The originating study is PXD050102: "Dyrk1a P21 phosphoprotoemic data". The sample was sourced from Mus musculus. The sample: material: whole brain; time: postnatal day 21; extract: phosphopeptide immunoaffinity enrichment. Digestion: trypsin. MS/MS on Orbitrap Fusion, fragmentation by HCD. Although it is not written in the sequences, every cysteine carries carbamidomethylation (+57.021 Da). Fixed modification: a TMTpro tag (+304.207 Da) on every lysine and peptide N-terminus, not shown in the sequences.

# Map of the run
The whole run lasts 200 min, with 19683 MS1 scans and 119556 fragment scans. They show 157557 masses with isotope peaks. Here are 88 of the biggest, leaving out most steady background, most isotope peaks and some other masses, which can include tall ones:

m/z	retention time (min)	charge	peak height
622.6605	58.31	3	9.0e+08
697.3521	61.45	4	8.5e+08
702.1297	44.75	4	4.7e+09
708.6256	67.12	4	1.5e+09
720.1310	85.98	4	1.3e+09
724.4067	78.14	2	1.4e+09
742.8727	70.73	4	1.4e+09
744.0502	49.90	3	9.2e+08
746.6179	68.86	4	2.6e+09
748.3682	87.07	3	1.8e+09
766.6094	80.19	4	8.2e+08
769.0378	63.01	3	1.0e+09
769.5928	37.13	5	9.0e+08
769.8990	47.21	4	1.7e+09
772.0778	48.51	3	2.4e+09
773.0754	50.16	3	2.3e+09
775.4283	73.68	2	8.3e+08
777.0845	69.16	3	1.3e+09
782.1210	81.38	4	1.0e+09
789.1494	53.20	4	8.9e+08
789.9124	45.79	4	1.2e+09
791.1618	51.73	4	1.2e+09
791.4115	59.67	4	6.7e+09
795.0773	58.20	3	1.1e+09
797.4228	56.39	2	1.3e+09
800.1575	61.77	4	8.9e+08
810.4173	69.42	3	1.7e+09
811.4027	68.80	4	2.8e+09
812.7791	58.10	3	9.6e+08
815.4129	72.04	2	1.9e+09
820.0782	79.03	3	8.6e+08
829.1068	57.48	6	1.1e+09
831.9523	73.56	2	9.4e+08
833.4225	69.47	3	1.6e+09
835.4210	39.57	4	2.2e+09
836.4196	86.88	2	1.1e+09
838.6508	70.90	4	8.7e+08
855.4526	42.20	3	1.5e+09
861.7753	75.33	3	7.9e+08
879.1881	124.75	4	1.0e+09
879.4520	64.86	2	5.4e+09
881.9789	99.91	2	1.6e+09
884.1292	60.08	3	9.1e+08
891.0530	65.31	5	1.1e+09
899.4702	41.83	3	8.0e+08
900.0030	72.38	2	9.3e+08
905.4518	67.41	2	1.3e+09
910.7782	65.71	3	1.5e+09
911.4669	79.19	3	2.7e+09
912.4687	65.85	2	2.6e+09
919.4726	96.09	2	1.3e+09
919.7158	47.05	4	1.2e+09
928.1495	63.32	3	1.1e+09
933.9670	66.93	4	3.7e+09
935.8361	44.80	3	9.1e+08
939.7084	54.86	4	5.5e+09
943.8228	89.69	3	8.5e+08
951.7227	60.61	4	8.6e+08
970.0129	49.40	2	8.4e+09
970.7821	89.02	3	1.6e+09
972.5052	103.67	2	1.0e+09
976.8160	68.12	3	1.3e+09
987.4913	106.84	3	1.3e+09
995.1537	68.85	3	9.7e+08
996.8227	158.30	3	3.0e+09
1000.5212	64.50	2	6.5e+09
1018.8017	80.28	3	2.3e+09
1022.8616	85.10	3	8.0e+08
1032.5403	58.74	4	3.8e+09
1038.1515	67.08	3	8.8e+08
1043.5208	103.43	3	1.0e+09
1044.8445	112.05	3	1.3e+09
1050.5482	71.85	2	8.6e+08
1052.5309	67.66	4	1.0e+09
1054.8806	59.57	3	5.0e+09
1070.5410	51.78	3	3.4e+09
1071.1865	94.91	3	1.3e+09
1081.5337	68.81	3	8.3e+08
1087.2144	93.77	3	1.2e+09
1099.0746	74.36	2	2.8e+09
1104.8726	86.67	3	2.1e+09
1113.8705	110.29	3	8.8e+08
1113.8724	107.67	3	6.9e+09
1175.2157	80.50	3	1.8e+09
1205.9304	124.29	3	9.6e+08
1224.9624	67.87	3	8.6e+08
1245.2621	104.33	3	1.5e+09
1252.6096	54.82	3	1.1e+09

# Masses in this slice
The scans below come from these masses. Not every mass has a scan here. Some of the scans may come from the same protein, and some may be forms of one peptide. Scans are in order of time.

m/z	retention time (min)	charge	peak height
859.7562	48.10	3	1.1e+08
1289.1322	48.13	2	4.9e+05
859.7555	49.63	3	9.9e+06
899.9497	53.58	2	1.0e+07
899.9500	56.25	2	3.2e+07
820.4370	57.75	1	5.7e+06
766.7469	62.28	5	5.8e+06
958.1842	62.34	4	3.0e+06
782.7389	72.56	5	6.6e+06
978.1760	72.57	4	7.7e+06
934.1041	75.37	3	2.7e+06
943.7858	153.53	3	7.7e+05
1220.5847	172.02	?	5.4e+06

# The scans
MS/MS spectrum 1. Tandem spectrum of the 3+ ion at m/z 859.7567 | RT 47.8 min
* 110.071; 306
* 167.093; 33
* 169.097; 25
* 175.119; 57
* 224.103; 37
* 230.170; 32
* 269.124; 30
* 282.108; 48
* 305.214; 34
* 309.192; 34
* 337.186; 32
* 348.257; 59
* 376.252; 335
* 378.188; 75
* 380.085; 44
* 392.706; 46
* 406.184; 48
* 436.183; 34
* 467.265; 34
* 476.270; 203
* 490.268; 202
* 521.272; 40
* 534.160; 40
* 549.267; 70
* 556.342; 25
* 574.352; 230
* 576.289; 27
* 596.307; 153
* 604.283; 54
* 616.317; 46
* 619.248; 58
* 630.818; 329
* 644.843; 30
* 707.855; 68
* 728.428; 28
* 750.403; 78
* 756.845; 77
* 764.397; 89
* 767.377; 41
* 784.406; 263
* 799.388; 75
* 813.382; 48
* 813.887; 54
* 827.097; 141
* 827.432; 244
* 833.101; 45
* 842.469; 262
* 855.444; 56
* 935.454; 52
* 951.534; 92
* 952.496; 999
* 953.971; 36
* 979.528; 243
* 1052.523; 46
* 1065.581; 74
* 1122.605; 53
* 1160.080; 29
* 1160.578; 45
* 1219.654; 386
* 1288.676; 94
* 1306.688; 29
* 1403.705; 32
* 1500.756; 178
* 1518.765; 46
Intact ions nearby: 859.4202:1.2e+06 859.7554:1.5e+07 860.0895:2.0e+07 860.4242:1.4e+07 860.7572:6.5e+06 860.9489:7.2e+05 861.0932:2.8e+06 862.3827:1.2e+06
Rank 1: APTPGGGHPDS[Phospho]PGLPAPAGQQQR (confidence 99%)
Source protein: Amyloid-beta A4 precursor protein-binding family A member 1 (Apba1, B2RUJ5)
Assignments: 175.119 -> y1+, 616.317 -> y5+, 784.406 -> y7+, 392.706 -> y7++, 855.444 -> y8+, 952.496 -> y9+, 1065.581 -> y10+, 1122.605 -> y11+, 1219.654 -> y12+, 376.252 -> b1+, 574.352 -> b3+, 728.428 -> b5+, 842.469 -> b7+, 979.528 -> b8+, 490.268 -> b8++, 596.307 -> b10++, 756.845 -> b13++, 813.382 -> b14++, 767.377 -> y7-NH3+, 1288.676 -> y13-H3PO4+, 644.843 -> y13-H3PO4++, 1403.705 -> y14-H3PO4+, 1500.756 -> y15-H3PO4+, 1052.523 -> y22-H3PO4++, 556.342 -> b3-H2O+, 630.818 -> b11-H3PO4++, 707.855 -> b13-H3PO4++, 764.397 -> b14-H3PO4++, 348.257 -> a1+, 951.534 -> a8+, 827.097 -> precursor-H3PO4+++, 169.097 -> int. PA, 269.124 -> int. PGGG, 337.186 -> int. PAPA, 380.085 -> int. PDS[Phospho], 406.184 -> int. PGGGH, 534.160 -> int. PDS[Phospho]PG, 110.071 -> imm H, 305.214 -> tag ion, 813.887 -> b14++ 13C, 827.432 -> precursor-H3PO4+++ 13C

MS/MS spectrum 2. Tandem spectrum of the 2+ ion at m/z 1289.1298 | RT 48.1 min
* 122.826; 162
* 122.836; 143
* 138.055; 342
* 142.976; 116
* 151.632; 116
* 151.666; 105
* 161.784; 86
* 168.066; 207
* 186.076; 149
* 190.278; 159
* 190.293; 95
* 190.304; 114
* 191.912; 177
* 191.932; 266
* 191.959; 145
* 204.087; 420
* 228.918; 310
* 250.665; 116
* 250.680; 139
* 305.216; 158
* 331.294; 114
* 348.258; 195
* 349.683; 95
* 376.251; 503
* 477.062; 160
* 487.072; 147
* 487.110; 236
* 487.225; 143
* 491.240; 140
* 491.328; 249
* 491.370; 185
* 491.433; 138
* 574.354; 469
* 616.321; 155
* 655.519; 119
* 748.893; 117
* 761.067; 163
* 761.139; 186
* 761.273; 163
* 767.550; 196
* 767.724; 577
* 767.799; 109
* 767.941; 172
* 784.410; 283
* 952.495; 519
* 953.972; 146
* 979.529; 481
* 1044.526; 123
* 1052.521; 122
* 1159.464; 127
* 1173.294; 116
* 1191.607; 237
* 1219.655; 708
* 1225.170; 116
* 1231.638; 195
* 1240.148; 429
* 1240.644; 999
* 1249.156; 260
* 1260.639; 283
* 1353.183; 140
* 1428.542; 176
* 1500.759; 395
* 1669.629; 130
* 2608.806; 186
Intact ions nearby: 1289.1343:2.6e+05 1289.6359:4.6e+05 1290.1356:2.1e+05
Same neutral mass as scan 1, in a different charge state and at about the same time. Shared peaks include scan 1's b1+, b3+, b8+, y5+, y7+, y9+ and y12+.
Rank 1: APTPGGGHPDS[Phospho]PGLPAPAGQQQR (confidence 90%)
Source protein: Amyloid-beta A4 precursor protein-binding family A member 1 (Apba1, B2RUJ5)
Assignments: 616.321 -> y5+, 784.410 -> y7+, 952.495 -> y9+, 1219.655 -> y12+, 376.251 -> b1+, 574.354 -> b3+, 979.529 -> b8+, 1191.607 -> b10+, 1500.759 -> y15-H3PO4+, 1052.521 -> y22-H3PO4++, 1260.639 -> b11-H3PO4+, 348.258 -> a1+, 1240.148 -> precursor-H3PO4++, 305.216 -> tag ion, 1240.644 -> precursor-H3PO4++ 13C

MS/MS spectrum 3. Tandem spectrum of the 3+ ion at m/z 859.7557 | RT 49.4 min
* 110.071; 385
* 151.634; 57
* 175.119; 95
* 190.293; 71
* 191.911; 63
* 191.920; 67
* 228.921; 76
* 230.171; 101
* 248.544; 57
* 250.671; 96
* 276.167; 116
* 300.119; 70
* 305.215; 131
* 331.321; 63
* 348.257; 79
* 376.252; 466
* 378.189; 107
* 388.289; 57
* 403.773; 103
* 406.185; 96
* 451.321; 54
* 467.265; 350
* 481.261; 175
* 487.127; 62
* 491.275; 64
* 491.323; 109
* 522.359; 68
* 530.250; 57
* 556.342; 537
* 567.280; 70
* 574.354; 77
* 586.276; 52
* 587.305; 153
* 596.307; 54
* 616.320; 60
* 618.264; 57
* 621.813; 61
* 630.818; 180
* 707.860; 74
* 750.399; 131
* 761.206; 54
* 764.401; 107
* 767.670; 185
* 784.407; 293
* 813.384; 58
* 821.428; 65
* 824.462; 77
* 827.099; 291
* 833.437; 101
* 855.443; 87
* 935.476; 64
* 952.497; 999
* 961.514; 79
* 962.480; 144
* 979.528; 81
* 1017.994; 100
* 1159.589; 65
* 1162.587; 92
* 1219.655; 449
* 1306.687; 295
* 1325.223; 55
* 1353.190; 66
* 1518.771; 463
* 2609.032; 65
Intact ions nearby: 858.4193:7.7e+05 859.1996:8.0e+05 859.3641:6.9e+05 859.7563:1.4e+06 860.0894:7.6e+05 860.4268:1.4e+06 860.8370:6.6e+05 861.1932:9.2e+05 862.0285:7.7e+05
Same neutral mass as scan 2, at another charge. A modification may sit on another residue here, which would move the fragments between the two sites. Shared peaks include scan 2's b1+, y5+, y7+, y9+ and y12+.
Rank 1: APT[Phospho]PGGGHPDSPGLPAPAGQQQR (confidence 99%)
Source protein: Amyloid-beta A4 precursor protein-binding family A member 1 (Apba1, B2RUJ5)
Assignments: 175.119 -> y1+, 616.320 -> y5+, 784.407 -> y7+, 855.443 -> y8+, 952.497 -> y9+, 1219.655 -> y12+, 1306.687 -> y13+, 1518.771 -> y15+, 962.480 -> y20++, 376.252 -> b1+, 530.250 -> b8++, 813.384 -> b14++, 935.476 -> y9-NH3+, 556.342 -> b3-H3PO4+, 824.462 -> b7-H3PO4+, 961.514 -> b8-H3PO4+, 481.261 -> b8-H3PO4++, 587.305 -> b10-H3PO4++, 630.818 -> b11-H3PO4++, 707.860 -> b13-H3PO4++, 764.401 -> b14-H3PO4++, 348.257 -> a1+, 827.099 -> precursor-H3PO4+++, 300.119 -> int. PDS, 406.185 -> int. PGGGH, 567.280 -> int. PDSPGL, 110.071 -> imm H, 305.215 -> tag ion

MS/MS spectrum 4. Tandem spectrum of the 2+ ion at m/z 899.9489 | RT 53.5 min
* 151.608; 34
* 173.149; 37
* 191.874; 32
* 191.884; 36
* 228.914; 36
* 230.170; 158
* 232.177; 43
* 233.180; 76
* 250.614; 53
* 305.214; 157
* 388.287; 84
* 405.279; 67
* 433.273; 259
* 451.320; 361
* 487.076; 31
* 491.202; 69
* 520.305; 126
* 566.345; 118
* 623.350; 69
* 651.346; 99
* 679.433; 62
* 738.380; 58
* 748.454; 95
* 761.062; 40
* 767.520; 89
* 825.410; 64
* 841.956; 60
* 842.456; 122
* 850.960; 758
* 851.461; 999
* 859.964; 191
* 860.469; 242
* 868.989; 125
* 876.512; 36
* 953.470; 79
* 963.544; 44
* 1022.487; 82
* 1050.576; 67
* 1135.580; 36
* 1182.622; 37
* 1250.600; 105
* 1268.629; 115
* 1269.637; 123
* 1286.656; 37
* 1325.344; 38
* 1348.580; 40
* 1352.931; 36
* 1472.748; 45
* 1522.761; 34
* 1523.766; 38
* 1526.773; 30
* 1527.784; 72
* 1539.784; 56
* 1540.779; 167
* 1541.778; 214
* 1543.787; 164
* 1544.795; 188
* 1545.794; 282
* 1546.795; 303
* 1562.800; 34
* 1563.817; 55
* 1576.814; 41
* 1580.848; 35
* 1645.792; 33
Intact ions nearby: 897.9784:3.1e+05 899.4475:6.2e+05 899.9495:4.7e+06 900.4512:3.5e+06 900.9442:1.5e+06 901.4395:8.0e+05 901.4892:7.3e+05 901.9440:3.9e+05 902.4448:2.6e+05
Rank 1: QSMSSQS[Phospho]LDK (confidence 99%)
Source protein: Amyloid-beta A4 precursor protein-binding family A member 1 (Apba1, B2RUJ5)
Assignments: 451.320 -> y1+, 566.345 -> y2+, 679.433 -> y3+, 433.273 -> b1+, 520.305 -> b2+, 651.346 -> b3+, 738.380 -> b4+, 825.410 -> b5+, 953.470 -> b6+, 1348.580 -> b9+, 748.454 -> y4-H3PO4+, 876.512 -> y5-H3PO4+, 963.544 -> y6-H3PO4+, 1050.576 -> y7-H3PO4+, 1022.487 -> b7-H3PO4+, 1135.580 -> b8-H3PO4+, 1250.600 -> b9-H3PO4+, 405.279 -> a1+, 623.350 -> a3+, 850.960 -> precursor-H3PO4++, 305.214 -> tag ion, 851.461 -> precursor-H3PO4++ 13C

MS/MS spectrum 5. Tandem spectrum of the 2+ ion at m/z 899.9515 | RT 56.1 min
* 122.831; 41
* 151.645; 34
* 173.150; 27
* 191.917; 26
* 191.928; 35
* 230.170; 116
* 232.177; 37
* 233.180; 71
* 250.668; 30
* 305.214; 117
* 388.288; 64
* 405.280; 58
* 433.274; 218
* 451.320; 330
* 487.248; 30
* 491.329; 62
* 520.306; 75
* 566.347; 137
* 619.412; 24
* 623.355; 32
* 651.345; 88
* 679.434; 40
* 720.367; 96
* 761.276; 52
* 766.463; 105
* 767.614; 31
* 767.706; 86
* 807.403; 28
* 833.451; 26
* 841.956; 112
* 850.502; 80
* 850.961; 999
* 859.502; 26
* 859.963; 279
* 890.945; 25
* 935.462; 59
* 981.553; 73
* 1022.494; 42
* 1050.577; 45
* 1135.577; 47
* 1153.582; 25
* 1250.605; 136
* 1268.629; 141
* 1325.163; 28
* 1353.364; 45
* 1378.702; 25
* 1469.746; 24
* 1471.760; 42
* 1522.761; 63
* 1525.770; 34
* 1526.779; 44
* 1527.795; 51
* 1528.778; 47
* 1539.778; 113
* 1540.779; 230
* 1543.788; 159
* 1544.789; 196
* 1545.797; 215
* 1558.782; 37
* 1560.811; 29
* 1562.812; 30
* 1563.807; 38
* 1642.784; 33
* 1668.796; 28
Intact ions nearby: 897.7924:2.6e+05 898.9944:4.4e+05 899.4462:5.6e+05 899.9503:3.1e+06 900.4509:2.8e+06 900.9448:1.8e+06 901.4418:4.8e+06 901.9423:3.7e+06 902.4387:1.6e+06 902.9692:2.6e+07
Same precursor as scan 4, but 3 min later. A modification may sit on another residue here, which would move the fragments between the two sites. The peaks in common include that scan's b1+, b2+, b3+, y1+, y2+ and y3+.
Rank 1: QSMS[Phospho]SQSLDK (confidence 98%)
Source protein: Amyloid-beta A4 precursor protein-binding family A member 1 (Apba1, B2RUJ5)
Assignments: 451.320 -> y1+, 566.347 -> y2+, 679.434 -> y3+, 766.463 -> y4+, 981.553 -> y6+, 433.274 -> b1+, 520.306 -> b2+, 651.345 -> b3+, 1050.577 -> y7-H3PO4+, 720.367 -> b4-H3PO4+, 807.403 -> b5-H3PO4+, 935.462 -> b6-H3PO4+, 1022.494 -> b7-H3PO4+, 1135.577 -> b8-H3PO4+, 1250.605 -> b9-H3PO4+, 405.280 -> a1+, 623.355 -> a3+, 850.961 -> precursor-H3PO4++, 890.945 -> precursor-H2O++, 305.214 -> tag ion

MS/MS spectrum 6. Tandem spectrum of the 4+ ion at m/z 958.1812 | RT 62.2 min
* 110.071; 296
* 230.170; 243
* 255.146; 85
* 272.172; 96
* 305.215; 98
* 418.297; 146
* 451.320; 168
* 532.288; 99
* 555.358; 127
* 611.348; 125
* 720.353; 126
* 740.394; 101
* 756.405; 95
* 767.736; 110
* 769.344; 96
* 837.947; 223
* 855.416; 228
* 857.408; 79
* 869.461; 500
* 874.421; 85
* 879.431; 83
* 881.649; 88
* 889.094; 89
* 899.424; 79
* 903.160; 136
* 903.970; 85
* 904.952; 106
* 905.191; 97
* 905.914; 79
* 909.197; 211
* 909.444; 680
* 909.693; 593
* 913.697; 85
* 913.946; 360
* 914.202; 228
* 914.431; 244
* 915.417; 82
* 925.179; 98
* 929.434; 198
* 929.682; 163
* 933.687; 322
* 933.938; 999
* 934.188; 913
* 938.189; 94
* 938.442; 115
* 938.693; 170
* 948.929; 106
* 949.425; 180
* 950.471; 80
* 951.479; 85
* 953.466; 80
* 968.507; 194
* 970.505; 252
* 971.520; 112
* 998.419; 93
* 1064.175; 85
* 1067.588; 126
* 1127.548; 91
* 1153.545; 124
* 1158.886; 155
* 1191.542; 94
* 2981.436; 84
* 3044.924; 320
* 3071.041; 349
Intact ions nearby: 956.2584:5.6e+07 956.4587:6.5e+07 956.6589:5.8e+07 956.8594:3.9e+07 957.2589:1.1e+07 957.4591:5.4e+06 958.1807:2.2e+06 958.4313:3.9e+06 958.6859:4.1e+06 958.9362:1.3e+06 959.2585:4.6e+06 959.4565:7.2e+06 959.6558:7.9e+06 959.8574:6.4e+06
Rank 1: LHHYDERS[Phospho]DGESDS[Phospho]PEKEAEFAPYPR (confidence 90%)
Source protein: Amyloid-beta A4 precursor protein-binding family A member 1 (Apba1, B2RUJ5)
Assignments: 272.172 -> y2+, 532.288 -> y4+, 879.431 -> y7+, 950.471 -> y8+, 756.405 -> y10++, 869.461 -> y12++, 418.297 -> b1+, 555.358 -> b2+, 970.505 -> b5+, 769.344 -> b9++, 255.146 -> y2-NH3+, 903.970 -> y13-H3PO4++, 720.353 -> b9-H3PO4++, 933.687 -> precursor-H3PO4++++, 110.071 -> imm H, 305.215 -> tag ion, 933.938 -> precursor-H3PO4++++ 13C, 934.188 -> precursor-H3PO4++++ 13C2, 951.479 -> y8+ 13C

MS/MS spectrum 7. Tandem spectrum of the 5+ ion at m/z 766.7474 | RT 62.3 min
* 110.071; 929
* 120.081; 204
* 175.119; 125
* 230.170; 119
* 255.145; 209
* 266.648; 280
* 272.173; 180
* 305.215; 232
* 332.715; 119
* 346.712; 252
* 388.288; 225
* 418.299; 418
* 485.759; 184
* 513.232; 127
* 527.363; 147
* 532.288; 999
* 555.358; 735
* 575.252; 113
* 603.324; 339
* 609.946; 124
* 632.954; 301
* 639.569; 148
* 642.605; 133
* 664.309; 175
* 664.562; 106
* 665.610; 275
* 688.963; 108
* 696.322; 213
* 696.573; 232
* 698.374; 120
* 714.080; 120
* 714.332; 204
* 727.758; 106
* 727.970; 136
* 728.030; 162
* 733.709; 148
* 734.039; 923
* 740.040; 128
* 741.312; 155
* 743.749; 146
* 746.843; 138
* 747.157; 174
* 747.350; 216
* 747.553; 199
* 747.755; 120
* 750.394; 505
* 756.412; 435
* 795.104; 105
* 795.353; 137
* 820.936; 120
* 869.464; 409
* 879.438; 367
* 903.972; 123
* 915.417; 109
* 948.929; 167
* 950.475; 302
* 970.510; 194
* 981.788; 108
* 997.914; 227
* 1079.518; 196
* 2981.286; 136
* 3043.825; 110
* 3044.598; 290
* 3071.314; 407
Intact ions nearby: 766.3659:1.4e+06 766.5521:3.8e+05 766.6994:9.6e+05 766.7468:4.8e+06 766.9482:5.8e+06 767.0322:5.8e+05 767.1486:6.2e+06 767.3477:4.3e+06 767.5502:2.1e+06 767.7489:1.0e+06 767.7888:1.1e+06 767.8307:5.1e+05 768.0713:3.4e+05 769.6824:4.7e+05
Same neutral mass as scan 6, in a different charge state and at about the same time. Recurring here: scan 6's b2+, b5+, y2+, y4+, y7+, y8+, y10++ and y12++.
Rank 1: LHHYDERS[Phospho]DGESDS[Phospho]PEKEAEFAPYPR (confidence 65%); LHHYDERSDGES[Phospho]DS[Phospho]PEKEAEFAPYPR (confidence 35%)
Localization is not certain.
Source protein: Amyloid-beta A4 precursor protein-binding family A member 1 (Apba1, B2RUJ5)
Assignments for the leading candidate: 175.119 -> y1+, 272.173 -> y2+, 532.288 -> y4+, 266.648 -> y4++, 603.324 -> y5+, 750.394 -> y6+, 879.438 -> y7+, 950.475 -> y8+, 1079.518 -> y9+, 756.412 -> y10++, 820.936 -> y11++, 869.464 -> y12++, 418.299 -> b1+, 555.358 -> b2+, 346.712 -> b3++, 970.510 -> b5+, 485.759 -> b5++, 513.232 -> b9+++, 575.252 -> b11+++, 642.605 -> b13+++, 255.145 -> y2-NH3+, 903.972 -> y13-H3PO4++, 997.914 -> b14-H3PO4++, 527.363 -> a2+, 747.157 -> precursor-H3PO4^5, 110.071 -> imm H, 120.081 -> imm F, 305.215 -> tag ion

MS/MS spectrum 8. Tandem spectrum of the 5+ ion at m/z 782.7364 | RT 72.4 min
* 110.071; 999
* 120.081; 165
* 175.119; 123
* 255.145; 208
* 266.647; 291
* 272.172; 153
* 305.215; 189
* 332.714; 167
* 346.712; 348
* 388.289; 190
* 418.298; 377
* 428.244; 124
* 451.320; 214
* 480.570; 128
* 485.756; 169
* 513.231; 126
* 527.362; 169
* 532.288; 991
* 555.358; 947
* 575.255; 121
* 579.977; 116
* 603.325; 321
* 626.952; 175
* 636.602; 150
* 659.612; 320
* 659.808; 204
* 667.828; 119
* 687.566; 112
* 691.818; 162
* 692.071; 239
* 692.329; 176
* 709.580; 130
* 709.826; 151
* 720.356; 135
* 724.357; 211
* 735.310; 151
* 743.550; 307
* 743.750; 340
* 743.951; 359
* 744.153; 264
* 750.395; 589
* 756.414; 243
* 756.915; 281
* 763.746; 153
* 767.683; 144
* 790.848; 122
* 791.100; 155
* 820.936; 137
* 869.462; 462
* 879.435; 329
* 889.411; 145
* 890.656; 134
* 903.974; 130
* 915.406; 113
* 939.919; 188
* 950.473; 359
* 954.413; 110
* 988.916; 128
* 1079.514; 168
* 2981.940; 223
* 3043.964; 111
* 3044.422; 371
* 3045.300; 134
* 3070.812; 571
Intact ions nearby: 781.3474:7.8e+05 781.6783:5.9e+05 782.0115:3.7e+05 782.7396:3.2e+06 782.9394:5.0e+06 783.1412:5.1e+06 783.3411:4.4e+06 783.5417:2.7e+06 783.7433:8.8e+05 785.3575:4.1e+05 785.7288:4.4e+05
Against scan 6, the neutral mass is about 79.95 Da heavier. Shared peaks include scan 6's b1+, b2+, y2+, y4+, y7+, y8+, y10++ and y12++.
Rank 1: LHHYDERS[Phospho]DGES[Phospho]DS[Phospho]PEKEAEFAPYPR (confidence 80%); none of these (confidence 20%)
Source protein: Amyloid-beta A4 precursor protein-binding family A member 1 (Apba1, B2RUJ5), if the peptide is right
Assignments: 175.119 -> y1+, 272.172 -> y2+, 532.288 -> y4+, 266.647 -> y4++, 603.325 -> y5+, 750.395 -> y6+, 879.435 -> y7+, 950.473 -> y8+, 1079.514 -> y9+, 756.414 -> y10++, 820.936 -> y11++, 869.462 -> y12++, 579.977 -> y12+++, 418.298 -> b1+, 555.358 -> b2+, 346.712 -> b3++, 428.244 -> b4++, 485.756 -> b5++, 513.231 -> b9+++, 575.255 -> b11+++, 255.145 -> y2-NH3+, 903.974 -> y13-H3PO4++, 720.356 -> b9-H3PO4++, 527.362 -> a2+, 110.071 -> imm H, 120.081 -> imm F, 305.215 -> tag ion, 756.915 -> y10++ 13C

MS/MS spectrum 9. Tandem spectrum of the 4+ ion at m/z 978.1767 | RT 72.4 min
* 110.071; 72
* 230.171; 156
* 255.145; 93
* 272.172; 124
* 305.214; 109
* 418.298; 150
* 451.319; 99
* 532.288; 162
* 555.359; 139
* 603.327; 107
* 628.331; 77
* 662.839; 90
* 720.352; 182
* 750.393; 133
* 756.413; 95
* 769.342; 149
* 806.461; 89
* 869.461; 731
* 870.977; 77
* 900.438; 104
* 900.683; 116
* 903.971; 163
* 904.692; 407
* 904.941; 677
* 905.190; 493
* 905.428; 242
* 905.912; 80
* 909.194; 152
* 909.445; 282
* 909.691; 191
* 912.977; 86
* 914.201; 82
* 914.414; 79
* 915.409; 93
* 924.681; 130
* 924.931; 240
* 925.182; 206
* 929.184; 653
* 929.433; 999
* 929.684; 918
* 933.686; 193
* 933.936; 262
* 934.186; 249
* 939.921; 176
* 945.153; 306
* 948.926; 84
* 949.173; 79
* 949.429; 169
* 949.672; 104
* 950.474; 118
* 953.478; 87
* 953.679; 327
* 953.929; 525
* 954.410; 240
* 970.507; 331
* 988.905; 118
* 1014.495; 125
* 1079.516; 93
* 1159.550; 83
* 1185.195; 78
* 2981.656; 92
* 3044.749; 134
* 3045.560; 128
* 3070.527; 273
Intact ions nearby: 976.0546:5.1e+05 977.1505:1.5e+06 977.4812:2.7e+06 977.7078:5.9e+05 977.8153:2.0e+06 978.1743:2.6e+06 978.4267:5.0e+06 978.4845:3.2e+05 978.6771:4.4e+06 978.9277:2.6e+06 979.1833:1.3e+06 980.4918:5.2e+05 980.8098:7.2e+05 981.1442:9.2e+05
Compared with scan 6, the neutral mass is about 79.98 Da heavier. Recurring here: that scan's b2+, b5+, b9++, y2+, y4+, y8+, y10++ and y12++.
Rank 1: LHHYDERS[Phospho]DGES[Phospho]DS[Phospho]PEKEAEFAPYPR (confidence 98%)
Source protein: Amyloid-beta A4 precursor protein-binding family A member 1 (Apba1, B2RUJ5)
Assignments: 272.172 -> y2+, 532.288 -> y4+, 603.327 -> y5+, 750.393 -> y6+, 950.474 -> y8+, 1079.516 -> y9+, 756.413 -> y10++, 869.461 -> y12++, 418.298 -> b1+, 555.359 -> b2+, 970.507 -> b5+, 628.331 -> b7++, 769.342 -> b9++, 255.145 -> y2-NH3+, 903.971 -> y13-H3PO4++, 662.839 -> b8-H3PO4++, 720.352 -> b9-H3PO4++, 953.679 -> precursor-H3PO4++++, 110.071 -> imm H, 305.214 -> tag ion, 953.929 -> precursor-H3PO4++++ 13C

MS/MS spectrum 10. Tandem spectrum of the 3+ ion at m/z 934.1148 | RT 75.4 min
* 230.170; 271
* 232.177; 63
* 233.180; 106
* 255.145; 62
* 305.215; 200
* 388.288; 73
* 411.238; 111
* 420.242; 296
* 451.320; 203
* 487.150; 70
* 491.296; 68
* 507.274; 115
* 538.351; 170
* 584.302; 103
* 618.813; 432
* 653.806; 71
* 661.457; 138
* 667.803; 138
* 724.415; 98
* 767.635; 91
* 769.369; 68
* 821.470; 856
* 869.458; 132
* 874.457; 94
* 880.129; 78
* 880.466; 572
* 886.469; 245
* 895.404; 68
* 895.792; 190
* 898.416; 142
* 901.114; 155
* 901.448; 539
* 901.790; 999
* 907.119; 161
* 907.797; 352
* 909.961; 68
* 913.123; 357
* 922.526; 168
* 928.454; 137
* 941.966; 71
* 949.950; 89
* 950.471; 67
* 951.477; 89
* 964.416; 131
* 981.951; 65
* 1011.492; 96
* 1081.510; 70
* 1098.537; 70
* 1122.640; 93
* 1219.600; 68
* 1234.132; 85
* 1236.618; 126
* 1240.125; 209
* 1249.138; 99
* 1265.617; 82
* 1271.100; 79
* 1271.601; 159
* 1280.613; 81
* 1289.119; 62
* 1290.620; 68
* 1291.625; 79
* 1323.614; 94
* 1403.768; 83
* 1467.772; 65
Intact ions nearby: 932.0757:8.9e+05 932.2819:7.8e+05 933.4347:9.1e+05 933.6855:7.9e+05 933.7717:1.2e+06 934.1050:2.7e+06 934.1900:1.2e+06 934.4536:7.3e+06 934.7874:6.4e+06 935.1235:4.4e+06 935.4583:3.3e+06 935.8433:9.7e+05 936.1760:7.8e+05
Rank 1: SDGESDS[Phospho]PEKEAEFAPYPR via the M+1 peak (confidence 40%); none of these (confidence 60%)
Source protein: Amyloid-beta A4 precursor protein-binding family A member 1 (Apba1, B2RUJ5), if the peptide is right
Assignments: 950.471 -> y8+, 869.458 -> y12++, 507.274 -> b2+, 895.404 -> b6+, 255.145 -> y2-NH3+, 964.416 -> b7-H3PO4+, 901.114 -> precursor-H3PO4+++, 305.215 -> tag ion, 901.448 -> precursor-H3PO4+++ 13C, 901.790 -> precursor-H3PO4+++ 13C2, 951.477 -> y8+ 13C

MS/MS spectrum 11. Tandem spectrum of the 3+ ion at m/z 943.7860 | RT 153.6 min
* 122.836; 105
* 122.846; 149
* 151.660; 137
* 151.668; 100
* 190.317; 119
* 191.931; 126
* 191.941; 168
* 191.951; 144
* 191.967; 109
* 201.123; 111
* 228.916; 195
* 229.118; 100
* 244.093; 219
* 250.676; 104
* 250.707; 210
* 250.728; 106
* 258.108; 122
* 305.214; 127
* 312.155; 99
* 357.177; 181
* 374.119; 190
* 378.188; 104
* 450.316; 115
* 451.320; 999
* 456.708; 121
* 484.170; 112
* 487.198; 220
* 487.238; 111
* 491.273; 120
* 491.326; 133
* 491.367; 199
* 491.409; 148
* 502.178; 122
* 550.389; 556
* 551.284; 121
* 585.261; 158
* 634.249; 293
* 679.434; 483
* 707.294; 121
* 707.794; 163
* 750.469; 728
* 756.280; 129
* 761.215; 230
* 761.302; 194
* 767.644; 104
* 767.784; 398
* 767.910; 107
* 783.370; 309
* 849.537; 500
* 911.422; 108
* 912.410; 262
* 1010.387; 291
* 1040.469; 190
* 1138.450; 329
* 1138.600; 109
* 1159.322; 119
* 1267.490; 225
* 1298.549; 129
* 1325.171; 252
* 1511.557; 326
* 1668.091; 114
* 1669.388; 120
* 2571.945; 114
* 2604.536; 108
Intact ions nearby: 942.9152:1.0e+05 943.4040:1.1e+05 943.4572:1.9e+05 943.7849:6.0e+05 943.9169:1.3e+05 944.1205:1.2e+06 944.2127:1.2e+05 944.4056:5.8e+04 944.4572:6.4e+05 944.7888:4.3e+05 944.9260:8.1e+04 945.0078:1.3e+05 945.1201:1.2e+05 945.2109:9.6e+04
Rank 1: MDS[Phospho]YEQEEDIDQIVAEVK (confidence 99%)
Source protein: Amyloid-beta A4 precursor protein-binding family A member 1 (Apba1, B2RUJ5)
Assignments: 451.320 -> y1+, 550.389 -> y2+, 679.434 -> y3+, 750.469 -> y4+, 849.537 -> y5+, 551.284 -> b2+, 1010.387 -> b5+, 1138.450 -> b6+, 1267.490 -> b7+, 1511.557 -> b9+, 783.370 -> b4-H3PO4+, 912.410 -> b5-H3PO4+, 1040.469 -> b6-H3PO4+, 1298.549 -> b8-H3PO4+, 201.123 -> int. DI-CO, 229.118 -> int. DI, 244.093 -> int. DQ, 258.108 -> int. EQ, 357.177 -> int. IDQ, 374.119 -> int. EED, 502.178 -> int. QEED, 305.214 -> tag ion

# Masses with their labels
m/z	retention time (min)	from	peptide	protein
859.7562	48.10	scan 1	APTPGGGHPDS[Phospho]PGLPAPAGQQQR	Apba1
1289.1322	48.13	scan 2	APTPGGGHPDS[Phospho]PGLPAPAGQQQR	Apba1
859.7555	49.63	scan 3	APT[Phospho]PGGGHPDSPGLPAPAGQQQR	Apba1
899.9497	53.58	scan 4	QSMSSQS[Phospho]LDK	Apba1
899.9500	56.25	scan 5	QSMS[Phospho]SQSLDK	Apba1
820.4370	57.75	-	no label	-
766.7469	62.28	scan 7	LHHYDERS[Phospho]DGESDS[Phospho]PEKEAEFAPYPR (site uncertain)	Apba1
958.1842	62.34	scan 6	LHHYDERS[Phospho]DGESDS[Phospho]PEKEAEFAPYPR	Apba1
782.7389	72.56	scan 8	LHHYDERS[Phospho]DGES[Phospho]DS[Phospho]PEKEAEFAPYPR (uncertain)	Apba1, if the peptide is right
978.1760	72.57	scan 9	LHHYDERS[Phospho]DGES[Phospho]DS[Phospho]PEKEAEFAPYPR	Apba1
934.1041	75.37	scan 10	SDGESDS[Phospho]PEKEAEFAPYPR via the M+1 peak (only a guess)	Apba1, if the peptide is right
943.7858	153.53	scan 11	MDS[Phospho]YEQEEDIDQIVAEVK	Apba1
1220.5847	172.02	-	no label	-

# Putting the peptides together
- Scans 1, 2, 3, 4, 5, 6, 7, 9 and 11: 4 peptides of Amyloid-beta A4 precursor protein-binding family A member 1 (Apba1, B2RUJ5). These scans cover residues 239-292 and 307-329 of its 842 residues. Scans 8 and 10 may belong here too.